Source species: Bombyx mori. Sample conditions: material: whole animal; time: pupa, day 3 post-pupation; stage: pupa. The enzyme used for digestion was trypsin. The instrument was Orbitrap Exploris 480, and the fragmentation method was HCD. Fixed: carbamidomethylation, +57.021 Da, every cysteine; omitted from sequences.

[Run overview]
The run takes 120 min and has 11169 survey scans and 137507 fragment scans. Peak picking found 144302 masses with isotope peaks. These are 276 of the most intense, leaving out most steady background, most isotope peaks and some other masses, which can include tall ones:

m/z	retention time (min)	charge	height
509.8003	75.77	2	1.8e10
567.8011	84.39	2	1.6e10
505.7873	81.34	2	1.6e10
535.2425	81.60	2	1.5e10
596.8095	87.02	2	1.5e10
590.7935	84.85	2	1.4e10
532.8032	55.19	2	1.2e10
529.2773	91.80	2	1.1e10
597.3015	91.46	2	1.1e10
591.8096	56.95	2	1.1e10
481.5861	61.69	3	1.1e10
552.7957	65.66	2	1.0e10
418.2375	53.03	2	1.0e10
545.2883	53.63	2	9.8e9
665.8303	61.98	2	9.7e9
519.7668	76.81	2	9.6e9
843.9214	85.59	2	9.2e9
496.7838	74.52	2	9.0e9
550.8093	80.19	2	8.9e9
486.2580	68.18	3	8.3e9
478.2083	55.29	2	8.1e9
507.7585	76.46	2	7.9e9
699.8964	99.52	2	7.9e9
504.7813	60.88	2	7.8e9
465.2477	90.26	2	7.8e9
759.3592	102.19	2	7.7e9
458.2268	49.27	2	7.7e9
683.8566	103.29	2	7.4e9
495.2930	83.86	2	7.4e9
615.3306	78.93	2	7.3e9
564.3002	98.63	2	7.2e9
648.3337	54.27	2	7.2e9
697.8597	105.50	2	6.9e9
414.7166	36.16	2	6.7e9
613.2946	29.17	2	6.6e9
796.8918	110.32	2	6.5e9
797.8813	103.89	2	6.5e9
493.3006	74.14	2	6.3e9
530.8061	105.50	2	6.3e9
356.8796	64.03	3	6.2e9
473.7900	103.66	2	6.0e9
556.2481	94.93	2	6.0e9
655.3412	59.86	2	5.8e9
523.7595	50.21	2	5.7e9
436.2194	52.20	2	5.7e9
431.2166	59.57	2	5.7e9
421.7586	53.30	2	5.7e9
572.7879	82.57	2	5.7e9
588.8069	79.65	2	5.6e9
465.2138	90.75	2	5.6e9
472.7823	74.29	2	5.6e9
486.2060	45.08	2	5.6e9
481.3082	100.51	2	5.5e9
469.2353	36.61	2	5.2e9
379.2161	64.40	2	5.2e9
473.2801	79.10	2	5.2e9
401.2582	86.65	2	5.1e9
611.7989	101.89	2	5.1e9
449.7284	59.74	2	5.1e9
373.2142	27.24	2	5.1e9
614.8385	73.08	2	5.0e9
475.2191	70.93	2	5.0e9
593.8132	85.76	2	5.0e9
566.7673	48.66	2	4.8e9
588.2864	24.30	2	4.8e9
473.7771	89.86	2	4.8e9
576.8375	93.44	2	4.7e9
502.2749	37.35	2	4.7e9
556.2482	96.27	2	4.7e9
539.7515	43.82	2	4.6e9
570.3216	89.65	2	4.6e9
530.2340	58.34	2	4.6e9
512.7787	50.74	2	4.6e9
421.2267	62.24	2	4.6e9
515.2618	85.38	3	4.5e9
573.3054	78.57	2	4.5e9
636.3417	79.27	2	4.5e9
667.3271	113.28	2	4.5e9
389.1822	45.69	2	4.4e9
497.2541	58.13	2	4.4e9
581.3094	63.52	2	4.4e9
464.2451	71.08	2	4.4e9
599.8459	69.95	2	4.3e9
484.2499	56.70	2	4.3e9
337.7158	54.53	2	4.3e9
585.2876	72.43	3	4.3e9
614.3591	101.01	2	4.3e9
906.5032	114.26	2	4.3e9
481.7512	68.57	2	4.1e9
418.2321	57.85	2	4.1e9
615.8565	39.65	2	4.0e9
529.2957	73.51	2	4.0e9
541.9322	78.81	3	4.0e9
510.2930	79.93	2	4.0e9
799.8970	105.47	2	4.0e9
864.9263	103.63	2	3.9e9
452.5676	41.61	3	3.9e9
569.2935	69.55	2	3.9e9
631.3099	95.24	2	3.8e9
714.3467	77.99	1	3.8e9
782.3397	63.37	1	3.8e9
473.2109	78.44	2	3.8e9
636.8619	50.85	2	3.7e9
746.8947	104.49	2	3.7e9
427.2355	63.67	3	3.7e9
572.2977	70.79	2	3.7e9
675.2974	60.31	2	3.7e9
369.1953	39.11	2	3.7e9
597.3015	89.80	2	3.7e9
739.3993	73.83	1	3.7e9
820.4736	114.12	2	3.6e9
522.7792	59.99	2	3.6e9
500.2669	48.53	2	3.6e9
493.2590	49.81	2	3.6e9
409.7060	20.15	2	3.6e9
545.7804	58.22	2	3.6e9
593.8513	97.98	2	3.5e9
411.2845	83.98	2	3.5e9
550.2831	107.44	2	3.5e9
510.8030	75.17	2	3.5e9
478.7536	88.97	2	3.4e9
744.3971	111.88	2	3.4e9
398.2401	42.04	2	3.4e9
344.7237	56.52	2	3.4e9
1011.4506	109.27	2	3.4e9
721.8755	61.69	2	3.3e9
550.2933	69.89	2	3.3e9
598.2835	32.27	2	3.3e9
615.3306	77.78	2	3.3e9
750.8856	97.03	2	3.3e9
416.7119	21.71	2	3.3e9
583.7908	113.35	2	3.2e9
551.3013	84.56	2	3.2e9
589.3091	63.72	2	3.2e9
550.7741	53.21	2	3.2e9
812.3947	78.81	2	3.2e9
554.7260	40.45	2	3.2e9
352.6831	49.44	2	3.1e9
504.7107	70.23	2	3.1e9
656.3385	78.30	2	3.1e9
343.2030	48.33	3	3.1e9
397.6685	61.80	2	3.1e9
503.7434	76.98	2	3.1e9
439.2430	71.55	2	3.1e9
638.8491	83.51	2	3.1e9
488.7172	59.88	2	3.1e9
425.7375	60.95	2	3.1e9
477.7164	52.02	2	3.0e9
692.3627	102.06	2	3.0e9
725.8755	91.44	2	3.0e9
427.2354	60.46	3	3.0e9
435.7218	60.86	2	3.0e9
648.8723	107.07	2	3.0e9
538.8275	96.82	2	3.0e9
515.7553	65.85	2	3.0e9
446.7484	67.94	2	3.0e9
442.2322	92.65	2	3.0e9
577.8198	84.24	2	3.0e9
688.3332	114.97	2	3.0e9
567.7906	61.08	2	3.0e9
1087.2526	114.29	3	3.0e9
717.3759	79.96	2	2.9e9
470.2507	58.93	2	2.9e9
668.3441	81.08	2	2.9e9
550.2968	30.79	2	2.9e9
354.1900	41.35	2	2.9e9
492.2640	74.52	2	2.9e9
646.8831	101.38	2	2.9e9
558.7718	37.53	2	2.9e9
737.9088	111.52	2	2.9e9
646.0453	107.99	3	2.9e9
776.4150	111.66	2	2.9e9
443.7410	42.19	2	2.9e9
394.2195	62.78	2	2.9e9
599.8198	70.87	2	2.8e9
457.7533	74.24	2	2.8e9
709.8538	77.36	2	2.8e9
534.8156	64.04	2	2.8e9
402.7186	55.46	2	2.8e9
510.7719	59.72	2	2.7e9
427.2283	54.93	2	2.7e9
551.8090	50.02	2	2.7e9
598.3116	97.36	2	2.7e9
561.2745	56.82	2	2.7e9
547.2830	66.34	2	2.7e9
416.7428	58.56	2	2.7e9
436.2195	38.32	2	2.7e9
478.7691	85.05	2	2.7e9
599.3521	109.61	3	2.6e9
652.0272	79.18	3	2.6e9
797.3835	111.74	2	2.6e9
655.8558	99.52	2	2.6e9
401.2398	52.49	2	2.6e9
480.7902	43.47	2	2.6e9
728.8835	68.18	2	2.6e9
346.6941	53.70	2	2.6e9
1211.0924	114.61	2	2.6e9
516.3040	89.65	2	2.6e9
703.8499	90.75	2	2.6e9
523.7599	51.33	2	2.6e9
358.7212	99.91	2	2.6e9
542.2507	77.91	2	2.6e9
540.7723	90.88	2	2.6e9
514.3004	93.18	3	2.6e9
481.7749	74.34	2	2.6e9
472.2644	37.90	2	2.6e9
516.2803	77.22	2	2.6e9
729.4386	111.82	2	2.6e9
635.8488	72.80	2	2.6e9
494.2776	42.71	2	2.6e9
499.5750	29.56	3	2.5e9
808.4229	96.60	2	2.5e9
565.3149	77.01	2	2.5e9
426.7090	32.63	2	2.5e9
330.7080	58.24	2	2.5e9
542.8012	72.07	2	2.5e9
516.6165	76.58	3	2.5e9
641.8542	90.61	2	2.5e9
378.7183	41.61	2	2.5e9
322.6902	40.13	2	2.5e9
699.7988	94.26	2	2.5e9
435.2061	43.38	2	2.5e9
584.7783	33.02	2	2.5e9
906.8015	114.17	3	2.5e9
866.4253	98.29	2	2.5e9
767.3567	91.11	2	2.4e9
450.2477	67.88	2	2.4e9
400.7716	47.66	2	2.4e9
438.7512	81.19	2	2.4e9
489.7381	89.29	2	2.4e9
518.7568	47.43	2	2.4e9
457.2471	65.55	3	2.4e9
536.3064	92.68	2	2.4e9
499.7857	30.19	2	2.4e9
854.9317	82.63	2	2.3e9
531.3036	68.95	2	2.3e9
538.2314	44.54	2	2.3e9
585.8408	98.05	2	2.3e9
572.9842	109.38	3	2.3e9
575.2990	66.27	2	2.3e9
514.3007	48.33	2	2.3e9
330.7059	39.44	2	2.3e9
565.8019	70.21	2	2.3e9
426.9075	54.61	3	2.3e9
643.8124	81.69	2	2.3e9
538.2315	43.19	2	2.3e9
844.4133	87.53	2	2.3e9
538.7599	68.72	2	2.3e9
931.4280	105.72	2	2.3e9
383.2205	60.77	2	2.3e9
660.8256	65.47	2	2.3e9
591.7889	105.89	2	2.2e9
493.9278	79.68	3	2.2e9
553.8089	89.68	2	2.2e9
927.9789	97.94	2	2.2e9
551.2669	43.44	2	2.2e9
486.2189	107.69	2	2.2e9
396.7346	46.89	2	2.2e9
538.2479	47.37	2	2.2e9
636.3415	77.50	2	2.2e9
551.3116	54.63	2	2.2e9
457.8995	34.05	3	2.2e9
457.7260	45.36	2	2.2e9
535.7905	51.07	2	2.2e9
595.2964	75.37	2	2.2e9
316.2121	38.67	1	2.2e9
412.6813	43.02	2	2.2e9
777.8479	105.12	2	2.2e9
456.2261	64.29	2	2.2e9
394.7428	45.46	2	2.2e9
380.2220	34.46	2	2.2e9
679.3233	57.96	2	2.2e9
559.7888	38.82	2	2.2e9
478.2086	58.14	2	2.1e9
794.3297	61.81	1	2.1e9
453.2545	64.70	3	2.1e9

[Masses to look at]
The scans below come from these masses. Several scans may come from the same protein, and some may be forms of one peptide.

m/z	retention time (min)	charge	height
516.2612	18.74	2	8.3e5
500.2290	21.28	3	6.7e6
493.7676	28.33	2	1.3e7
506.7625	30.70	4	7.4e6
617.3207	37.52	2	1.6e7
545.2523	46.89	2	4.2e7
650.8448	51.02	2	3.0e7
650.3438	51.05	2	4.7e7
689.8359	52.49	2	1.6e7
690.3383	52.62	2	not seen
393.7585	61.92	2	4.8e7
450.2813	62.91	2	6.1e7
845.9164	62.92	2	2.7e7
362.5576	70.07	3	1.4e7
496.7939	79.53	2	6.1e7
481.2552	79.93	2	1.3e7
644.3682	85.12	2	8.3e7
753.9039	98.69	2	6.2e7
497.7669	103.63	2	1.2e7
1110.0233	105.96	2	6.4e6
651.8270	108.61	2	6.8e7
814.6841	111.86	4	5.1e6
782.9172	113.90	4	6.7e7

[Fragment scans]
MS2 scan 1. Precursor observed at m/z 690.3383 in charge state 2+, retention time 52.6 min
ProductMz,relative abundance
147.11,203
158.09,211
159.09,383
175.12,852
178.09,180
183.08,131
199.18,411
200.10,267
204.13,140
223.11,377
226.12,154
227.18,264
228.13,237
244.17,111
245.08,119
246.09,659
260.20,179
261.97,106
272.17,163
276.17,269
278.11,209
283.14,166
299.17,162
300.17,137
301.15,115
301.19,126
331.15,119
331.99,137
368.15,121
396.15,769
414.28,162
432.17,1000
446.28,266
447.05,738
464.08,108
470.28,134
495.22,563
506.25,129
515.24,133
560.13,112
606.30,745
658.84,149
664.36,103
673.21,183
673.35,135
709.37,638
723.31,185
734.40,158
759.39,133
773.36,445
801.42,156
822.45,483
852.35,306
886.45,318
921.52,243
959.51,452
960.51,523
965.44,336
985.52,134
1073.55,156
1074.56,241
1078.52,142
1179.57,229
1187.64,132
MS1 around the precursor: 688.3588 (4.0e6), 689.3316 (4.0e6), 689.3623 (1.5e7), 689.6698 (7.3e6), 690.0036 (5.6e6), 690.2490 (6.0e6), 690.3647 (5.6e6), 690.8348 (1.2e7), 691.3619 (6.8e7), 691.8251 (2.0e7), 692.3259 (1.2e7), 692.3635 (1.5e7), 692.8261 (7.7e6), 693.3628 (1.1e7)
Proposed peptide: AQTLLETCADTR via the M+1 peak
Confidence: firm, 99%
Source protein: Nesprin-1 (A0A8R2LZD3)
Ions assigned:
158.09  y1-17
175.12  y1
183.08  b2-17
200.10  b2
276.17  y2
283.14  b3-18
723.31  y6
852.35  y7
965.44  y8
1078.52  y9
1179.57  y10

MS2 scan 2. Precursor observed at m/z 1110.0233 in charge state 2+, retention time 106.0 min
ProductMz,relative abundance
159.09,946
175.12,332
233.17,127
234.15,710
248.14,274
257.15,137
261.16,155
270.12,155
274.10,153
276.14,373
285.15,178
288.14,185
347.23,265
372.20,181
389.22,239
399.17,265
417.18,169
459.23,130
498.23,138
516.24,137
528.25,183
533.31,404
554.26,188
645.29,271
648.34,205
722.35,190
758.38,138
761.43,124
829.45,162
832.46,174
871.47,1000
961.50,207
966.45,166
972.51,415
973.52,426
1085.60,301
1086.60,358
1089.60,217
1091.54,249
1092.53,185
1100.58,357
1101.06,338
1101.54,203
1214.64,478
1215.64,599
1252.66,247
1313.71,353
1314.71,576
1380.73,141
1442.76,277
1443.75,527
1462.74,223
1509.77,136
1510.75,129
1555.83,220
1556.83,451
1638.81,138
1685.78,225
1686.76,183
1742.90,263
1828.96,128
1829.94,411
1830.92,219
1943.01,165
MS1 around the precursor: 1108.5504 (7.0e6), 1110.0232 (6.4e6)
Proposed peptide: WTEYEEQYKEALDWLSK via the M+1 peak
Confidence: firm, 99%
Source protein: Nesprin-1 (A0A8R2LZD3)
Ions assigned:
159.09  imm W
234.15  y2
270.12  b2-18
288.14  b2
347.23  y3
399.17  b3-18
417.18  b3
533.31  y4
648.34  y5
761.43  y6
832.46  y7
961.50  y8
1089.60  y9
1252.66  y10
1380.73  y11
1509.77  y12
1638.81  y13

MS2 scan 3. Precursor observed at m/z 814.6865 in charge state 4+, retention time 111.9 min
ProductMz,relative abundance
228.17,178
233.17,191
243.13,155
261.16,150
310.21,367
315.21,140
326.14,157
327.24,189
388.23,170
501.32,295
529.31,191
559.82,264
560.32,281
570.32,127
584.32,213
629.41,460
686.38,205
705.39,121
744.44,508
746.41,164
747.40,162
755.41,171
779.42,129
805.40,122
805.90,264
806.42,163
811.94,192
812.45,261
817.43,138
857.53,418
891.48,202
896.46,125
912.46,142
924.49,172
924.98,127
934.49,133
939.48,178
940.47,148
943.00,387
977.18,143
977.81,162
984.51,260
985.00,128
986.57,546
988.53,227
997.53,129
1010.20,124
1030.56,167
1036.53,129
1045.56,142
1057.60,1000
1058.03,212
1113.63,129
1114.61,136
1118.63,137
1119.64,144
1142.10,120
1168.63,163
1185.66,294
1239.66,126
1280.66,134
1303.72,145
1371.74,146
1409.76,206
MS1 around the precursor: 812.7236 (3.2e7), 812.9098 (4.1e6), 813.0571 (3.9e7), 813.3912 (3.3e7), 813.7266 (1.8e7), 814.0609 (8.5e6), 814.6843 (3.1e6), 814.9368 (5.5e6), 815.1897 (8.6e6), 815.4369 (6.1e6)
Proposed peptide: KVVLEEFQGHLQTLFDWQAELDKLNVR
Confidence: firm, 99%
Source protein: Nesprin-1 (A0A8R2LZD3)
Ions assigned:
228.17  b2
233.17  internal LF-28
243.13  internal LE
261.16  internal LF
310.21  b3-17
315.21  y5^2+
327.24  b3
388.23  y3
501.32  y4
529.31  y9^2+
584.32  b10^2+
629.41  y5
686.38  y11^2+
744.44  y6
746.41  b13-18^2+
755.41  b13^2+
811.94  b14^2+
812.45  b14^2+ isotope
817.43  y13^2+
857.53  y7
896.46  y22^3+
924.49  y15^2+
934.49  b16-17^2+
939.48  y23^3+
943.00  b16^2+
977.18  y24^3+
986.57  y8
988.53  y16^2+
1010.20  y25^3+
1030.56  b9
1057.60  y9
1142.10  y19^2+
1168.63  y10-17
1185.66  y10
1371.74  y11

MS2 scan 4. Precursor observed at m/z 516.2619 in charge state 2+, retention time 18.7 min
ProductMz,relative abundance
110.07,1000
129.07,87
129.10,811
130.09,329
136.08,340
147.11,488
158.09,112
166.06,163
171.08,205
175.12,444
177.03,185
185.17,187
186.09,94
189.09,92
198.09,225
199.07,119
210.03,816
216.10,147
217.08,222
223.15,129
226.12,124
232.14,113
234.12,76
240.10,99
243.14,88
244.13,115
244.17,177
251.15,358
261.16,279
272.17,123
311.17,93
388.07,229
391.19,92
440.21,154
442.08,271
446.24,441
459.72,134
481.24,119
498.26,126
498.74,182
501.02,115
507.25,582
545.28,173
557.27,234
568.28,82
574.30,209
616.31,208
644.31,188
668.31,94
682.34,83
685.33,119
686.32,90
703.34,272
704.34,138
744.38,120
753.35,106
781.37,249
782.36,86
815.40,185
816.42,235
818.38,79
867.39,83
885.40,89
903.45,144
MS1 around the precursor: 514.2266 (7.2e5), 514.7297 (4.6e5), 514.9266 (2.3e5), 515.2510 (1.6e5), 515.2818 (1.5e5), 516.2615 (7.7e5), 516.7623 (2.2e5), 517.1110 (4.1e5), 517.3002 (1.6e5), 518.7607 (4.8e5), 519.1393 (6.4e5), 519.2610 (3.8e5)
Proposed peptide: QSLEQGQNK
Confidence: firm, 99%
Source protein: Nesprin-1 (A0A8R2LZD3)
Ions assigned:
129.10  y1-18
130.09  y1-17
147.11  y1
198.09  b2-18
199.07  b2-17
216.10  b2
244.13  y2-17
261.16  y2
311.17  b3-18
440.21  b4-18
446.24  y4
507.25  precursor-18^2+
557.27  y5-17
568.28  b5-18
574.30  y5
685.33  y6-18
703.34  y6
753.35  b7-18
816.42  y7
867.39  b8-18
885.40  b8
903.45  y8

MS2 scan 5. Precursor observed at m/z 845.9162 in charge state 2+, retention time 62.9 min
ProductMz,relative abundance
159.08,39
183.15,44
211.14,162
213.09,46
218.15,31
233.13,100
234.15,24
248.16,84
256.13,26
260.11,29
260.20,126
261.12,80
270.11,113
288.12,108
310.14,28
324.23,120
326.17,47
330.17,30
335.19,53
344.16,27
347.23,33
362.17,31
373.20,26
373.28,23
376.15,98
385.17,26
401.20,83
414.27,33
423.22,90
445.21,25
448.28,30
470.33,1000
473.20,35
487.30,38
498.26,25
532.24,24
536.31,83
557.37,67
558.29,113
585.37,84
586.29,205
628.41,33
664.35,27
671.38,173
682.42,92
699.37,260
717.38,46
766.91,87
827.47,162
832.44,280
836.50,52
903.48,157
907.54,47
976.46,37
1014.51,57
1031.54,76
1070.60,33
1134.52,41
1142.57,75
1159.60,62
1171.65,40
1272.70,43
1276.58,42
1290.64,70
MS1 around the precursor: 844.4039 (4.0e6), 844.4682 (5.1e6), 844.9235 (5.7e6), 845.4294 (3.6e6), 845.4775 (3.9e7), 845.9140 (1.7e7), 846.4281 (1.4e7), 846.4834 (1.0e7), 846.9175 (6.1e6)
Proposed peptide: ASELMQQAPASEITSK
Confidence: good, 90%
Source protein: Nesprin-1 (A0A8R2LZD3)
Ions assigned:
159.08  b2
234.15  y2
256.13  internal PAS
270.11  b3-18
288.12  b3
330.17  internal SEL
335.19  y3
385.17  internal PASE
401.20  b4
448.28  y4
498.26  internal PASEI
532.24  b5
664.35  y6
717.38  y7-18
832.44  y8
903.48  y9
1014.51  y10-17
1031.54  y10
1142.57  y11-17
1159.60  y11
1290.64  y12

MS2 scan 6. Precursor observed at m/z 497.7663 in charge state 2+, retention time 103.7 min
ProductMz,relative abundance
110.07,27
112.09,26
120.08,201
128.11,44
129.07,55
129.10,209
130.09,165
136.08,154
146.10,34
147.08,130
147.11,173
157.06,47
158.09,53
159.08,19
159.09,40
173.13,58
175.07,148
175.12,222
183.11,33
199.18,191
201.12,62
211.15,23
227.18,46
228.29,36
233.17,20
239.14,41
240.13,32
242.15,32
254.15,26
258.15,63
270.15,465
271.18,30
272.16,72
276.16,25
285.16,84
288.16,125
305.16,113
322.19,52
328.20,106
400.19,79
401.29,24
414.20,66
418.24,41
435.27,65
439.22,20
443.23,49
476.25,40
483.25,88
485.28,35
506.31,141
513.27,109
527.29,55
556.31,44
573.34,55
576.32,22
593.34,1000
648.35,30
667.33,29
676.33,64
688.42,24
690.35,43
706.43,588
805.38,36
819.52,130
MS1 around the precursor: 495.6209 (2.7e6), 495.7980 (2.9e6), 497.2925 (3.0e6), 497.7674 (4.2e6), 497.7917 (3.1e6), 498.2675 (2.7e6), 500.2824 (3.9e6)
Proposed peptide: QAKDLYEK
Confidence: firm, 99%
Source protein: Nesprin-1 (A0A8R2LZD3)
Ions assigned:
129.10  y1-18
130.09  y1-17
136.08  imm Y
147.11  y1
258.15  y2-18
270.15  b5-17^2+
276.16  y2
328.20  b3
439.22  y3
443.23  b4
556.31  b5
667.33  y5
Likely also present: SSLISALFR (2+), giving b2 175.07, y1 175.12, b3 288.16, y2 322.19, y3 435.27, y4 506.31, y5 593.34, y6 706.43, y7 819.52

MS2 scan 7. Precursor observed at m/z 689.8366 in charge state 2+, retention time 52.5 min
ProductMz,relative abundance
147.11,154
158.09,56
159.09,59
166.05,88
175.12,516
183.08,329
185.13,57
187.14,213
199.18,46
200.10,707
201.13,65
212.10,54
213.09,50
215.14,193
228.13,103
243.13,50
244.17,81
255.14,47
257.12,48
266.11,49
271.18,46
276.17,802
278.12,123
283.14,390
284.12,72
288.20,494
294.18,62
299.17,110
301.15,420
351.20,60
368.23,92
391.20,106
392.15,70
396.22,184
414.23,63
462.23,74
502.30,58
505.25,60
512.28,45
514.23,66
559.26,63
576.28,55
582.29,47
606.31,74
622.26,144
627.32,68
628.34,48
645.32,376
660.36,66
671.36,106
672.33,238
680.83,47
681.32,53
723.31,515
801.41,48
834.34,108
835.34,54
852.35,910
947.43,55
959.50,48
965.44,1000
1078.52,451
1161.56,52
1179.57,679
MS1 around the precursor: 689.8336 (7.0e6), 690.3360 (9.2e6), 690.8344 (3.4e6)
Proposed peptide: AQTLLETCADTR
Confidence: firm, 99%
Source protein: Nesprin-1 (A0A8R2LZD3)
Ions assigned:
158.09  y1-17
175.12  y1
183.08  b2-17
187.14  internal TL-28
200.10  b2
215.14  internal TL
243.13  internal LE
276.17  y2
283.14  b3-18
284.12  b3-17
301.15  b3
391.20  y3
396.22  b4-18
462.23  y4
622.26  y5
680.83  precursor-18^2+
681.32  precursor-17^2+
723.31  y6
834.34  y7-18
852.35  y7
947.43  y8-18
965.44  y8
1078.52  y9
1161.56  y10-18
1179.57  y10

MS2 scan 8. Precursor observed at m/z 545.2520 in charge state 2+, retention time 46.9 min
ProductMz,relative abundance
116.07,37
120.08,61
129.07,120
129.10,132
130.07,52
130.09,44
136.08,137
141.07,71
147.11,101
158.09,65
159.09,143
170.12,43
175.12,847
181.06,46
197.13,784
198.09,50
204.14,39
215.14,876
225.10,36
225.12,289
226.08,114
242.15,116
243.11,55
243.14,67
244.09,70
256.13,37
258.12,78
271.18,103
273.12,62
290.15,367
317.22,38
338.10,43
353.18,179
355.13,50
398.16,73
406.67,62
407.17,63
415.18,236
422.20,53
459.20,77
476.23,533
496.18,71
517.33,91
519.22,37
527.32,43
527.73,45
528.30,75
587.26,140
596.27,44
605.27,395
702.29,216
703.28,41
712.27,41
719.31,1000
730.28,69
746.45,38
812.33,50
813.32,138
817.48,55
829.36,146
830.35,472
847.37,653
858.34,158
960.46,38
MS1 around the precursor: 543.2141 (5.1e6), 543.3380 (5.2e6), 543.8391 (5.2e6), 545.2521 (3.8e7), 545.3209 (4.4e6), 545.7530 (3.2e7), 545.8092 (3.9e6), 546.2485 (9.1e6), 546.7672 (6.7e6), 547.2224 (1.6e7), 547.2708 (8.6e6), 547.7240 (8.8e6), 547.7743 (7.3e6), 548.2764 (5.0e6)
Proposed peptide: ELQNEWDR
Confidence: firm, 99%
Source protein: Nesprin-1 (A0A8R2LZD3)
Ions assigned:
158.09  y1-17
159.09  imm W
175.12  y1
215.14  a2
225.12  b2-18
226.08  internal NE-18
242.15  internal LQ
243.11  internal QN
243.14  b2
244.09  internal NE
273.12  y2-17
290.15  y2
353.18  b3-18
415.18  y6-18^2+
459.20  y3-17
476.23  y3
587.26  y4-18
596.27  b5-18
605.27  y4
702.29  y5-17
719.31  y5
829.36  y6-18
830.35  y6-17
847.37  y6
960.46  y7

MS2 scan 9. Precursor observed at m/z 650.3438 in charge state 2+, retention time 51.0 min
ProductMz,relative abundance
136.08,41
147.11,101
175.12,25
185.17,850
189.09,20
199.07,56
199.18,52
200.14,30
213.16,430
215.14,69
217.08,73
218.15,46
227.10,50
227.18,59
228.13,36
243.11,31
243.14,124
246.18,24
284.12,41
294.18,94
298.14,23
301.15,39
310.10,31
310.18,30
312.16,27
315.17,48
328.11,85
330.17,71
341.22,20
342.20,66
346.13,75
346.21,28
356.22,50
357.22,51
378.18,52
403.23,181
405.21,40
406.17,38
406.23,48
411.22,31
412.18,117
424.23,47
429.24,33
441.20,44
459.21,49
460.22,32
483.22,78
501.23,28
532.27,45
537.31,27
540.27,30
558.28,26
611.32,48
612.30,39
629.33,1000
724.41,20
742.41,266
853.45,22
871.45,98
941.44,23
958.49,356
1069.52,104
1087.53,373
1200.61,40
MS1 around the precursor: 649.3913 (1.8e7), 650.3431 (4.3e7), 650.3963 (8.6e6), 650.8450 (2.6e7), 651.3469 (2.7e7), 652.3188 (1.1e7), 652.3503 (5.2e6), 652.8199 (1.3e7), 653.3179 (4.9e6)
Proposed peptide: VLESELPEGQAK
Confidence: firm, 99%
Source protein: Nesprin-1 (A0A8R2LZD3)
Ions assigned:
147.11  y1
185.17  a2
189.09  internal ES-28
199.07  internal ES-18
200.14  y2-18
213.16  b2
215.14  internal LE-28
217.08  internal ES
218.15  y2
227.10  internal PE
243.14  internal LE
284.12  internal PEG
312.16  internal LES-18
315.17  y6^2+
328.11  internal ESE-18
330.17  internal LES
342.20  b3
346.13  internal ESE
346.21  y3
403.23  y4
411.22  b4-18
412.18  internal PEGQ
429.24  b4
459.21  internal LESE
483.22  internal PEGQA
532.27  y5
540.27  b5-18
558.28  b5
611.32  y6-18
612.30  y6-17
629.33  y6
742.41  y7
853.45  y8-18
871.45  y8
958.49  y9
1069.52  y10-18
1087.53  y10
1200.61  y11

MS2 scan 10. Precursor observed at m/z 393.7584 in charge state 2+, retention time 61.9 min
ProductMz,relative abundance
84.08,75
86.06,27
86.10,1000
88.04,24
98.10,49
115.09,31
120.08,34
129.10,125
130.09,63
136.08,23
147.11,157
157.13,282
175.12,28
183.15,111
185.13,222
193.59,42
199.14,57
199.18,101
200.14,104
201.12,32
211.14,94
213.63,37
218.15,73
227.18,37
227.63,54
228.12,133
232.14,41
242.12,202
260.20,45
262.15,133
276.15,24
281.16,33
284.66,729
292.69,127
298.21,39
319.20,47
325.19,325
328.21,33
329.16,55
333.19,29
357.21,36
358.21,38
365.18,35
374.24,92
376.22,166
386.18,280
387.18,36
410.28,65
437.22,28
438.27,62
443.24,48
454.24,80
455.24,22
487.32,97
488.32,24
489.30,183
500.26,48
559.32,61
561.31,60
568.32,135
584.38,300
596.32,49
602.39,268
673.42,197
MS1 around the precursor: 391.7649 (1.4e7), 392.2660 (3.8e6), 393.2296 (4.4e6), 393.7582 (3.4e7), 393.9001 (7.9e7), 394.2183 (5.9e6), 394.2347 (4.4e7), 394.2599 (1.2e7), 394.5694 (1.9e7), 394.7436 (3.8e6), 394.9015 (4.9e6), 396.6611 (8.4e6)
Proposed peptide: LALLGTAK
Confidence: firm, 99%
Source protein: Nesprin-1 (A0A8R2LZD3)
Ions assigned:
84.08  imm K-17
86.10  imm L/I
129.10  y1-18
130.09  y1-17
147.11  y1
157.13  a2
185.13  b2
199.18  internal LL-28
200.14  y2-18
201.12  y2-17
218.15  y2
227.18  internal LL
292.69  y6-18^2+
298.21  b3
319.20  y3
328.21  y7-18^2+
358.21  y4-18
376.22  y4
489.30  y5
584.38  y6-18
602.39  y6
673.42  y7
Likely also present: GDRGPIPLNIK (3+), giving y2 260.20, b3 329.16, y3 374.24, b4 386.18, y4 487.32, b6 596.32

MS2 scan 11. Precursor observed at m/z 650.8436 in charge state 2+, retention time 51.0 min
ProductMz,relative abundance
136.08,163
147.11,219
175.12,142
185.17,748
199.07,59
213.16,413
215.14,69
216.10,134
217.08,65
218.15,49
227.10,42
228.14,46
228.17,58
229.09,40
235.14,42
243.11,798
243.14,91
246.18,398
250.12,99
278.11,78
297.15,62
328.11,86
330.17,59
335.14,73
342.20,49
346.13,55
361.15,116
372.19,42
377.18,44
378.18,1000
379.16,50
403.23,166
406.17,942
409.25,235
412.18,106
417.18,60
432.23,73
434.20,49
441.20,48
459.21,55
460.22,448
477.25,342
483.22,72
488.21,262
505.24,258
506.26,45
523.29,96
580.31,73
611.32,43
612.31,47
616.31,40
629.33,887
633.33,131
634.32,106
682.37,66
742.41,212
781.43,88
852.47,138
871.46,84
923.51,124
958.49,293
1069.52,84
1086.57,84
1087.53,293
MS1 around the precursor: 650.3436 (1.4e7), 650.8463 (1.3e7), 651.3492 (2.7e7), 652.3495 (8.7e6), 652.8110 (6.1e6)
Proposed peptide: VLESELPEGQAK via the M+1 peak
Confidence: firm, 99%
Source protein: Nesprin-1 (A0A8R2LZD3)
Ions assigned:
147.11  y1
185.17  a2
213.16  b2
218.15  y2
328.11  internal ESE-18
330.17  internal LES
342.20  b3
346.13  internal ESE
403.23  y4
412.18  internal PEGQ
459.21  internal LESE
483.22  internal PEGQA
611.32  y6-18
612.31  y6-17
629.33  y6
742.41  y7
871.46  y8
958.49  y9
1069.52  y10-18
1087.53  y10

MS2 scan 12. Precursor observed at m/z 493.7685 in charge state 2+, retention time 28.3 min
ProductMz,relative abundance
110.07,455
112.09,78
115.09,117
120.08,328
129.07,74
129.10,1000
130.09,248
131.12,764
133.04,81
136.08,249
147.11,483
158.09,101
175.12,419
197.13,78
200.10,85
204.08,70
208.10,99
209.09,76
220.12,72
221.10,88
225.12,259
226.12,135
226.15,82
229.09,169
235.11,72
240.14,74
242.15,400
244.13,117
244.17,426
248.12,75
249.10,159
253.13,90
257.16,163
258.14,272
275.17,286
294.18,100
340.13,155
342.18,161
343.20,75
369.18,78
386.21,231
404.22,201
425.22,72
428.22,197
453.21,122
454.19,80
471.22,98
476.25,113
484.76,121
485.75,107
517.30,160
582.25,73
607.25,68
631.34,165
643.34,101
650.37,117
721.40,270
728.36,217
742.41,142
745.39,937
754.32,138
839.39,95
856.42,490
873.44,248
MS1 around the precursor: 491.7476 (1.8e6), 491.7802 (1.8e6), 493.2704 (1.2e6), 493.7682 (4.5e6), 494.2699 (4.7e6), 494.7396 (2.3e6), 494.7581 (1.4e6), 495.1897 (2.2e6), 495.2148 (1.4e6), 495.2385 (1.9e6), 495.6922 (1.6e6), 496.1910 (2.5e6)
Proposed peptide: LQNNLEQK
Confidence: firm, 99%
Source protein: Nesprin-1 (A0A8R2LZD3)
Ions assigned:
129.10  y1-18
130.09  y1-17
147.11  y1
225.12  b2-17
242.15  b2
257.16  y2-18
258.14  y2-17
275.17  y2
342.18  internal NNL
386.21  y3-18
404.22  y3
428.22  y7-18^2+
453.21  b4-17
471.22  internal NNLE
484.76  precursor-18^2+
517.30  y4
631.34  y5
728.36  y6-17
745.39  y6
856.42  y7-17
873.44  y7

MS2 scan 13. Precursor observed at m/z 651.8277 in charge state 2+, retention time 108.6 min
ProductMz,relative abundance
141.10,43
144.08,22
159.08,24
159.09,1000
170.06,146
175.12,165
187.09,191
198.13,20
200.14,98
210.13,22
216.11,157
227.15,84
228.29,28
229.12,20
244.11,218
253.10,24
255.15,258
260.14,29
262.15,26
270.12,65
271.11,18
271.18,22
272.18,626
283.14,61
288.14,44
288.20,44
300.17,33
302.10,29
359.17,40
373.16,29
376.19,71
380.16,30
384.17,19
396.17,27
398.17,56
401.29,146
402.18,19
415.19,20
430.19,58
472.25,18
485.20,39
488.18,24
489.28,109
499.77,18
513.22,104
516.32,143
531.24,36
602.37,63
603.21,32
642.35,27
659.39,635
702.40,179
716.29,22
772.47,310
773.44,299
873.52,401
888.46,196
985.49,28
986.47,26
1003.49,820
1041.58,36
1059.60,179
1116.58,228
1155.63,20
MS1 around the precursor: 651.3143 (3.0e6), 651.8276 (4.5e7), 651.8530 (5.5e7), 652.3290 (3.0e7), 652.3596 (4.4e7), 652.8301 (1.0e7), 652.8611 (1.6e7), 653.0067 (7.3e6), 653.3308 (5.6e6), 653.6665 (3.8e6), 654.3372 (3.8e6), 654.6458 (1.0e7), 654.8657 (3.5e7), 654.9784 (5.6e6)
Proposed peptide: WIDDAWDIIR
Confidence: firm, 99%
Source protein: Nesprin-1 (A0A8R2LZD3)
Ions assigned:
159.09  imm W
175.12  y1
229.12  internal ID
271.18  y2-17
272.18  a2
288.20  y2
300.17  b2
302.10  internal DDA
401.29  y3
415.19  b3
488.18  internal DDAW
516.32  y4
702.40  y5
773.44  y6
888.46  y7
985.49  y8-18
986.47  y8-17
1003.49  y8
1116.58  y9
Likely also present: GWWTIGLINSR (2+), giving b2 244.11, y2 262.15, y3 376.19, b3 430.19, y4 489.28, b4 531.24, y5 602.37, y6 659.39, y7 772.47, y8 873.52, y9 1059.60

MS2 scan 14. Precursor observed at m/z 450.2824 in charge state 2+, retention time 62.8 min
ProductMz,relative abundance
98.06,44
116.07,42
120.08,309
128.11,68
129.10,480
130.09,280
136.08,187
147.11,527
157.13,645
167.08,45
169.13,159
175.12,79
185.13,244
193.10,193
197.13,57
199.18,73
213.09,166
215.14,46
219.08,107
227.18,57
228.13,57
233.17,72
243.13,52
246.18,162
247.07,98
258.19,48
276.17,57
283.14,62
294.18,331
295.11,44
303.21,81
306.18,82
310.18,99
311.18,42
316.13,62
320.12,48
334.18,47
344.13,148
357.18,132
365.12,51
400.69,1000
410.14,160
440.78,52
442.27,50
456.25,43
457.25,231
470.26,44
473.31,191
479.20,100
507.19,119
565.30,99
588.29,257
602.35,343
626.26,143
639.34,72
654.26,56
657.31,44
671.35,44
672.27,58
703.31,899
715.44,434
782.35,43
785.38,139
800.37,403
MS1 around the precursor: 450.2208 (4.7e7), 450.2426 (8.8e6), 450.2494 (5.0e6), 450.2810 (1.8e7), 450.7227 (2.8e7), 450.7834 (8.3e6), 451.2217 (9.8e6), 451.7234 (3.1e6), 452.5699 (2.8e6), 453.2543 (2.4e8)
Proposed peptide: ALIEGGIVK
Confidence: firm, 99%
Source protein: Nesprin-1 (A0A8R2LZD3)
Ions assigned:
129.10  y1-18
130.09  y1-17
147.11  y1
157.13  a2
185.13  b2
228.13  internal GGI
246.18  y2
357.18  internal IEGG
473.31  y5
602.35  y6
715.44  y7

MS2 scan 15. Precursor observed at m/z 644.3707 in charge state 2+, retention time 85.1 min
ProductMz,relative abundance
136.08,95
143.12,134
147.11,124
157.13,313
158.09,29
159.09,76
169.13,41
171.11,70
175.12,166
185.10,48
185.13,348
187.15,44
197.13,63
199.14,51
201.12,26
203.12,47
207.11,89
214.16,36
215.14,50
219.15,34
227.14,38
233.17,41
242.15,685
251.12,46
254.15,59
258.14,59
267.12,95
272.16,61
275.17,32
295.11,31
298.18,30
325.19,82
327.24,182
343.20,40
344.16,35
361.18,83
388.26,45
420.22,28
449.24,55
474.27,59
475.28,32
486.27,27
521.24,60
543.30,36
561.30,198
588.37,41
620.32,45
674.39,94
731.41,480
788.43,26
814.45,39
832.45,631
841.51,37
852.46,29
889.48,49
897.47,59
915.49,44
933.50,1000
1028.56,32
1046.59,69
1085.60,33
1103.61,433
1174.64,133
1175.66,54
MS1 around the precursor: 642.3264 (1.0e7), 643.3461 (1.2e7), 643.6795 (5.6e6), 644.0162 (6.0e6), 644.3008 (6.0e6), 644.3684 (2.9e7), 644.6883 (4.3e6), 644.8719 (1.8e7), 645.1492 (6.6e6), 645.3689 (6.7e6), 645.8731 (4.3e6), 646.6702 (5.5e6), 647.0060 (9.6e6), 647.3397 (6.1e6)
Proposed peptide: LAGLTTGLSLGER
Confidence: firm, 99%
Source protein: Nesprin-1 (A0A8R2LZD3)
Ions assigned:
143.12  internal GL-28
157.13  a2
158.09  y1-17
171.11  internal GL
175.12  y1
185.13  b2
187.15  internal LT-28
197.13  internal LT-18
201.12  internal LS
214.16  a3
215.14  internal LT
242.15  b3
254.15  internal GLT-18
258.14  internal GLS
272.16  internal GLT
343.20  internal AGLT
344.16  y3-17
361.18  y3
474.27  y4
543.30  y11-18^2+
561.30  y5
674.39  y6
731.41  y7
814.45  y8-18
832.45  y8
915.49  y9-18
933.50  y9
1046.59  y10
1085.60  y11-18
1103.61  y11
1174.64  y12

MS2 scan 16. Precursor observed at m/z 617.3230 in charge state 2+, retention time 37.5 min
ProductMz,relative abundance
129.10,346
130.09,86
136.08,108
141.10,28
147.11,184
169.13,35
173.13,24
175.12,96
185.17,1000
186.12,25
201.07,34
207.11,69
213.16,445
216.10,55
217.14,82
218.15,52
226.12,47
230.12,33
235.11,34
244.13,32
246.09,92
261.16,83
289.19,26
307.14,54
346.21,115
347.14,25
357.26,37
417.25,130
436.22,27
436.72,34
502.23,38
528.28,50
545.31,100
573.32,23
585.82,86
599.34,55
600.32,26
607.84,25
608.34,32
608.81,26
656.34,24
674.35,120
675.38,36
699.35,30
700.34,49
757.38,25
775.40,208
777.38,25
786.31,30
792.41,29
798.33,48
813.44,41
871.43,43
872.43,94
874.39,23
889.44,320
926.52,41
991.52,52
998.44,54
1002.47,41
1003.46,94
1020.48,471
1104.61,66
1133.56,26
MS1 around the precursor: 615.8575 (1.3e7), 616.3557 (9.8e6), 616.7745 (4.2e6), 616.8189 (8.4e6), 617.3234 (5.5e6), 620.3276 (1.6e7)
Proposed peptide: VIMNTEQAGAAK via the M+1 peak
Confidence: firm, 99%
Source protein: Nesprin-1 (A0A8R2LZD3)
Ions assigned:
129.10  y1-18
130.09  y1-17
147.11  y1
185.17  a2
213.16  b2
216.10  internal NT
218.15  y2
246.09  internal MN
289.19  y3
346.21  y4
347.14  internal MNT
417.25  y5
436.22  y9-18^2+
436.72  y9-17^2+
502.23  y10-17^2+
528.28  y6-17
545.31  y6
656.34  y7-18
674.35  y7
757.38  y8-18
775.40  y8
871.43  y9-18
889.44  y9
1002.47  y10-18
1003.46  y10-17
1020.48  y10
1133.56  y11

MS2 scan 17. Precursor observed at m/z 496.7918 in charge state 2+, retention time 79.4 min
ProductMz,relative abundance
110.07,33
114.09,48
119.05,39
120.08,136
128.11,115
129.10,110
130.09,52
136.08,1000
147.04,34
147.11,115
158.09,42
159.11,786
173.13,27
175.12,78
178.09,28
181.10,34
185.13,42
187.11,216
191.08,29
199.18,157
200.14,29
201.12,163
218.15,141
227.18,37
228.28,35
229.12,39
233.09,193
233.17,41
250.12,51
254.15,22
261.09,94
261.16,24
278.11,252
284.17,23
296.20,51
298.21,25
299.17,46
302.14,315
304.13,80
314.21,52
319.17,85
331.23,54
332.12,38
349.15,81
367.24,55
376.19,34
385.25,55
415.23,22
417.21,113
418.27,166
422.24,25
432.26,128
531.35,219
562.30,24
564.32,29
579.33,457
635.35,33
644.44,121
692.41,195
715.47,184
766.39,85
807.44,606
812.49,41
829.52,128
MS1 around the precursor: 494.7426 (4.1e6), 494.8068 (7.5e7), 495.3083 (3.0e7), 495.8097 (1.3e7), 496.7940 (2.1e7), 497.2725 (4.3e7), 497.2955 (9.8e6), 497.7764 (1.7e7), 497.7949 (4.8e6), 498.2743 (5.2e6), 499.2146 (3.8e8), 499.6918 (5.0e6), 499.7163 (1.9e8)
Proposed peptide: YNALLSLAK
Confidence: firm, 99%
Source protein: Nesprin-1 (A0A8R2LZD3)
Ions assigned:
129.10  y1-18
130.09  y1-17
136.08  imm Y
147.11  y1
200.14  y2-18
201.12  y2-17
218.15  y2
250.12  a2
261.09  b2-17
278.11  b2
298.21  internal ALL
299.17  internal NAL
314.21  y3-17
331.23  y3
332.12  b3-17
349.15  b3
385.25  internal ALLS
418.27  y4
531.35  y5
644.44  y6
715.47  y7
812.49  y8-17
829.52  y8
Likely also present: SVDIFLSGR (2+), giving y1 175.12, b2 187.11, b3 302.14, y3 319.17, y4 432.26, y5 579.33, y6 692.41, y7 807.44

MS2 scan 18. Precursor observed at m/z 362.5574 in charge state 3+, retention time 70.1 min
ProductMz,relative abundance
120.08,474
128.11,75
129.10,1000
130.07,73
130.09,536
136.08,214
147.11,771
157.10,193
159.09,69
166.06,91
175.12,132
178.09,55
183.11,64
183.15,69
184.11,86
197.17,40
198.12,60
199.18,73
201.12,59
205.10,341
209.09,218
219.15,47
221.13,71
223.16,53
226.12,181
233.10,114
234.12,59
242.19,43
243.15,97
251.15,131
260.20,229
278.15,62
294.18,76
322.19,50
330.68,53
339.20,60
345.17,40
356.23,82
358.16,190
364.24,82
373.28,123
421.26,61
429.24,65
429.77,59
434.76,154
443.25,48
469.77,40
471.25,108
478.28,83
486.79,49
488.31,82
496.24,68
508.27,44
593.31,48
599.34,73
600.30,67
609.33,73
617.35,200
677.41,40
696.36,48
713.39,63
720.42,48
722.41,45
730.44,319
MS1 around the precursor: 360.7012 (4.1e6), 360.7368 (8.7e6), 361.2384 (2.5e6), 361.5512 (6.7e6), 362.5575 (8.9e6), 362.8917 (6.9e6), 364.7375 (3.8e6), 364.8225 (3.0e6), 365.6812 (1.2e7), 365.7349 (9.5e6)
Proposed peptide: LNKIEDLLK
Confidence: firm, 99%
Source protein: Nesprin-1 (A0A8R2LZD3)
Ions assigned:
129.10  y1-18
130.09  y1-17
147.11  y1
242.19  y2-18
260.20  y2
339.20  b3-17
356.23  b3
358.16  internal IED
373.28  y3
421.26  y7-17^2+
429.77  y7^2+
471.25  internal IEDL
478.28  y8-17^2+
486.79  y8^2+
488.31  y4
599.34  y5-18
617.35  y5
696.36  b6-17
713.39  b6
730.44  y6

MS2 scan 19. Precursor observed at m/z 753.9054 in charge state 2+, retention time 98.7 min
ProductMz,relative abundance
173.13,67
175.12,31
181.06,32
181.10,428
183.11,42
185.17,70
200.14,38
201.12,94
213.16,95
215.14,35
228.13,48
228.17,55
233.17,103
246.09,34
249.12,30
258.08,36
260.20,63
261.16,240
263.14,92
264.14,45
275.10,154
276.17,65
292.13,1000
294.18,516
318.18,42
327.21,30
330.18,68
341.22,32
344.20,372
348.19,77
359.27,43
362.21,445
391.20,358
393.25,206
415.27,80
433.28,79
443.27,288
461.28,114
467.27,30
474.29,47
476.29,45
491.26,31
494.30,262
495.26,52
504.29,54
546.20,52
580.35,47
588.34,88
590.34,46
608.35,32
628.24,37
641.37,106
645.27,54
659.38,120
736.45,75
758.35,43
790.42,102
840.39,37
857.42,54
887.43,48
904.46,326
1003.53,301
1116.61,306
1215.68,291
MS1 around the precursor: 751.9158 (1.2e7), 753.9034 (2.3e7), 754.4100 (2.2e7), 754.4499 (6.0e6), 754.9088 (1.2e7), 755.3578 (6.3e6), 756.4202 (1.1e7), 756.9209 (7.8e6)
Proposed peptide: YQVLVNMANDVLK
Confidence: firm, 99%
Source protein: Nesprin-1 (A0A8R2LZD3)
Ions assigned:
185.17  internal VL-28
200.14  internal QV-28
213.16  internal VL
228.13  internal QV
246.09  internal NM
260.20  y2
264.14  a2
275.10  b2-17
292.13  b2
327.21  internal LVN
341.22  internal QVL
359.27  y3
391.20  b3
474.29  y4
476.29  a4
504.29  b4
588.34  y5
608.35  y11^2+
641.37  y6-18
659.38  y6
790.42  y7
887.43  y8-17
904.46  y8
1003.53  y9
1116.61  y10
1215.68  y11

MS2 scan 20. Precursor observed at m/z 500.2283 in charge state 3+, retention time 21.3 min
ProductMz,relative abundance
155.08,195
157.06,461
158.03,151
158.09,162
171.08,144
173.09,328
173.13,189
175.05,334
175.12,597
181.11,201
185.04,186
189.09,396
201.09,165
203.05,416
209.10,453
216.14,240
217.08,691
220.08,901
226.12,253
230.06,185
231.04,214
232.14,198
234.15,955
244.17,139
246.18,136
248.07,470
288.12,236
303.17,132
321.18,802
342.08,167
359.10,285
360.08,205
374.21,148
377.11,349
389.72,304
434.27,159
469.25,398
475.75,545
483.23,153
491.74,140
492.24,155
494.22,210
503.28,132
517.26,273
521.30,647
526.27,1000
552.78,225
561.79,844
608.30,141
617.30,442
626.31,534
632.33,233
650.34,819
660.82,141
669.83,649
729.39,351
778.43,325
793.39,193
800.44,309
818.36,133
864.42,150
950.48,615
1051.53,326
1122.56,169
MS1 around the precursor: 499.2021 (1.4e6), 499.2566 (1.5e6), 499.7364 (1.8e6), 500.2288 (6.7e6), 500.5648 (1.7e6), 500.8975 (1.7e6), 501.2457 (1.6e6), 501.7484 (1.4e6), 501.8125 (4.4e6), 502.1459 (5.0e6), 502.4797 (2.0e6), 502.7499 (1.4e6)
Proposed peptide: CSEATGDKESLSSK
Confidence: firm, 99%
Source protein: Nesprin-1 (A0A8R2LZD3)
Ions assigned:
155.08  internal AT-18
173.09  internal AT
189.09  internal SE-28
201.09  internal EA
216.14  y2-18
217.08  internal SE
220.08  a2
230.06  b2-18
234.15  y2
248.07  b2
288.12  internal SEA
321.18  y3
359.10  b3-18
377.11  b3
389.72  y7^2+
475.75  y9^2+
494.22  precursor-18^3+
517.26  y10-18^2+
521.30  y5
526.27  y10^2+
552.78  y11-18^2+
561.79  y11^2+
617.30  y12-18^2+
626.31  y12^2+
632.33  y6-18
650.34  y6
660.82  y13-18^2+
669.83  y13^2+
778.43  y7
950.48  y9
1051.53  y10
1122.56  y11

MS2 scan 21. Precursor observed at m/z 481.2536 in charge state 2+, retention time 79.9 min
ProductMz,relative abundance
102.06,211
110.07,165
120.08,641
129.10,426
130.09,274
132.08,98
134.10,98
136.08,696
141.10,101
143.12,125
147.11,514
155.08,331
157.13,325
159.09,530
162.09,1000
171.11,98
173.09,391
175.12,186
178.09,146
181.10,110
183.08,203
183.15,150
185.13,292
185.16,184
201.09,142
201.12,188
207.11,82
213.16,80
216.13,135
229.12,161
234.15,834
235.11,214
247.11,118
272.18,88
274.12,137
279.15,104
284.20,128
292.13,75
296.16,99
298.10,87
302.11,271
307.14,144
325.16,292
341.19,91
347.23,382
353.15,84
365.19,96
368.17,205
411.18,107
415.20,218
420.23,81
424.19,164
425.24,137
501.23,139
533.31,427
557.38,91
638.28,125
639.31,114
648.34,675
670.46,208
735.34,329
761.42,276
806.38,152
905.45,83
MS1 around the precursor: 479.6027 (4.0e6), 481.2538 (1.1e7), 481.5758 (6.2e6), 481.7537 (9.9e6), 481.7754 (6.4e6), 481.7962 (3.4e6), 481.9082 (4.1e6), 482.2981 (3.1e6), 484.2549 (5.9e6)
Proposed peptide: EALDWLSK
Confidence: firm, 99%
Source protein: Nesprin-1 (A0A8R2LZD3)
Ions assigned:
102.06  a1
129.10  y1-18
130.09  y1-17
147.11  y1
159.09  imm W
173.09  a2
183.08  b2-18
201.09  b2
216.13  y2-18
234.15  y2
296.16  b3-18
347.23  y3
411.18  b4-18
415.20  internal LDW
533.31  y4
648.34  y5
761.42  y6

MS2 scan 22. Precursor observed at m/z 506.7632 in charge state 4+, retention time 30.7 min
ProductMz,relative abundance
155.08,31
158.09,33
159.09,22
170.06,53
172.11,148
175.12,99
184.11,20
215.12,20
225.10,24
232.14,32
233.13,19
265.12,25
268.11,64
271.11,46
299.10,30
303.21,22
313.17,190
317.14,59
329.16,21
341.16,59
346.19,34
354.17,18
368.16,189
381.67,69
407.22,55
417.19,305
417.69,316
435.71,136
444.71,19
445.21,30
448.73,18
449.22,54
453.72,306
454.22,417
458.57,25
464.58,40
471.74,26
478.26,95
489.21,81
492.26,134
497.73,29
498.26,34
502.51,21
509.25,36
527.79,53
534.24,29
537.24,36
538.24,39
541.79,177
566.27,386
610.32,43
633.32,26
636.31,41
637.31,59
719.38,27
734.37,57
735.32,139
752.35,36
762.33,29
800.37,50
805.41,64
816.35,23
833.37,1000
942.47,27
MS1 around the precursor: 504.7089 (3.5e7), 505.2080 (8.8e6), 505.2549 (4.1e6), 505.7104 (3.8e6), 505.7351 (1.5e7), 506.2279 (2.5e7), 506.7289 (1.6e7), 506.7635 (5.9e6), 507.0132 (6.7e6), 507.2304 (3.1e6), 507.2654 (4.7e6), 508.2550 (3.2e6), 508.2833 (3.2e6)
Proposed peptide: RREEGQNLVHATVNSGEK
Confidence: good, 90%
Source protein: Nesprin-1 (A0A8R2LZD3)
Ions assigned:
407.22  b10^3+
435.71  b7^2+
464.58  b12^3+
471.74  y9^2+
492.26  b8^2+
502.51  precursor-17^4+
541.79  b9^2+
610.32  b10^2+
633.32  y6
734.37  y7
805.41  y8
942.47  y9

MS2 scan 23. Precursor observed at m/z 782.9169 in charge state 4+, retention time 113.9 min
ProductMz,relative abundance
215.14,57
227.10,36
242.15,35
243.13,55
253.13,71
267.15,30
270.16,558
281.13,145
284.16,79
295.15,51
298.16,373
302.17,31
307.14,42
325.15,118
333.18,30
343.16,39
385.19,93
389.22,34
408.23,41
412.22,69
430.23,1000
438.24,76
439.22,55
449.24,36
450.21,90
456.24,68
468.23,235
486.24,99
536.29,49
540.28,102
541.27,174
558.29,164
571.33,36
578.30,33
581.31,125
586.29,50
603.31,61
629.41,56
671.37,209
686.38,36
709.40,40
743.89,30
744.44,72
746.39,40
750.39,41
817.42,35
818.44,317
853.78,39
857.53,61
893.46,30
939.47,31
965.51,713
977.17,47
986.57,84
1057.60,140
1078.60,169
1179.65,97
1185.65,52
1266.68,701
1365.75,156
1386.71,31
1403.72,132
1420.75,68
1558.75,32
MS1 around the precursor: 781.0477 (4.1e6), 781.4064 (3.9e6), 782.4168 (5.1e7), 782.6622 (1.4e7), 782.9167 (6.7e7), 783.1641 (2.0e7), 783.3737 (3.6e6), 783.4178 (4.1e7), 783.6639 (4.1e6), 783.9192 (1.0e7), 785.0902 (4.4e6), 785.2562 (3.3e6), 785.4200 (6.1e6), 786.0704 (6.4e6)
Proposed peptide: VVLEEFQGHLQTLFDWQAELDKLNVR via the M+1 peak
Confidence: good, 90%
Source protein: Nesprin-1 (A0A8R2LZD3)
Ions assigned:
629.41  y5
686.38  y11^2+
743.89  y12^2+
744.44  y6
817.42  y13^2+
857.53  y7
939.47  y23^3+
977.17  y24^3+
986.57  y8
1057.60  y9
1185.65  y10

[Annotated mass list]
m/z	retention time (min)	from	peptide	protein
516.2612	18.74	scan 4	QSLEQGQNK	Nesprin-1 (A0A8R2LZD3)
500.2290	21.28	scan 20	CSEATGDKESLSSK	Nesprin-1 (A0A8R2LZD3)
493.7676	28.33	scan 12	LQNNLEQK	Nesprin-1 (A0A8R2LZD3)
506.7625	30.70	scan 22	RREEGQNLVHATVNSGEK	Nesprin-1 (A0A8R2LZD3)
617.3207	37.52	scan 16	VIMNTEQAGAAK via the M+1 peak	Nesprin-1 (A0A8R2LZD3)
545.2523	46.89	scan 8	ELQNEWDR	Nesprin-1 (A0A8R2LZD3)
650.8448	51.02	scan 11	VLESELPEGQAK via the M+1 peak	Nesprin-1 (A0A8R2LZD3)
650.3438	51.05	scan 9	VLESELPEGQAK	Nesprin-1 (A0A8R2LZD3)
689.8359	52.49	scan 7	AQTLLETCADTR	Nesprin-1 (A0A8R2LZD3)
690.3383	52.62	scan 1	AQTLLETCADTR via the M+1 peak	Nesprin-1 (A0A8R2LZD3)
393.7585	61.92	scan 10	LALLGTAK	Nesprin-1 (A0A8R2LZD3)
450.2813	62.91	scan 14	ALIEGGIVK	Nesprin-1 (A0A8R2LZD3)
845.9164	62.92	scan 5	ASELMQQAPASEITSK	Nesprin-1 (A0A8R2LZD3)
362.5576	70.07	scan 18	LNKIEDLLK	Nesprin-1 (A0A8R2LZD3)
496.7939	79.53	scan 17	YNALLSLAK	Nesprin-1 (A0A8R2LZD3)
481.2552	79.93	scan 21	EALDWLSK	Nesprin-1 (A0A8R2LZD3)
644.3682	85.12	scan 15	LAGLTTGLSLGER	Nesprin-1 (A0A8R2LZD3)
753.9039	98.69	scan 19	YQVLVNMANDVLK	Nesprin-1 (A0A8R2LZD3)
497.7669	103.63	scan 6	QAKDLYEK	Nesprin-1 (A0A8R2LZD3)
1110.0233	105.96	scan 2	WTEYEEQYKEALDWLSK via the M+1 peak	Nesprin-1 (A0A8R2LZD3)
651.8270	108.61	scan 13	WIDDAWDIIR	Nesprin-1 (A0A8R2LZD3)
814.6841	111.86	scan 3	KVVLEEFQGHLQTLFDWQAELDKLNVR	Nesprin-1 (A0A8R2LZD3)
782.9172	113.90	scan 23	VVLEEFQGHLQTLFDWQAELDKLNVR via the M+1 peak	Nesprin-1 (A0A8R2LZD3)

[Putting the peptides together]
- Scans 1, 2, 3, 4, 5, 6, 7, 8, 9, 10, 11, 12, 13, 14, 15, 16, 17, 18, 19, 20, 21, 22 and 23: 21 peptides of Nesprin-1 (A0A8R2LZD3). These scans cover residues 4850-4857, 4910-4922, 4944-4953, 4971-4997, 5016-5023, 5081-5093, 5121-5136, 5143-5150, 5182-5195, 5201-5212, 5258-5283, 5294-5340, 5352-5360, 5419-5427 and 5438-5449 of its 16957 residues.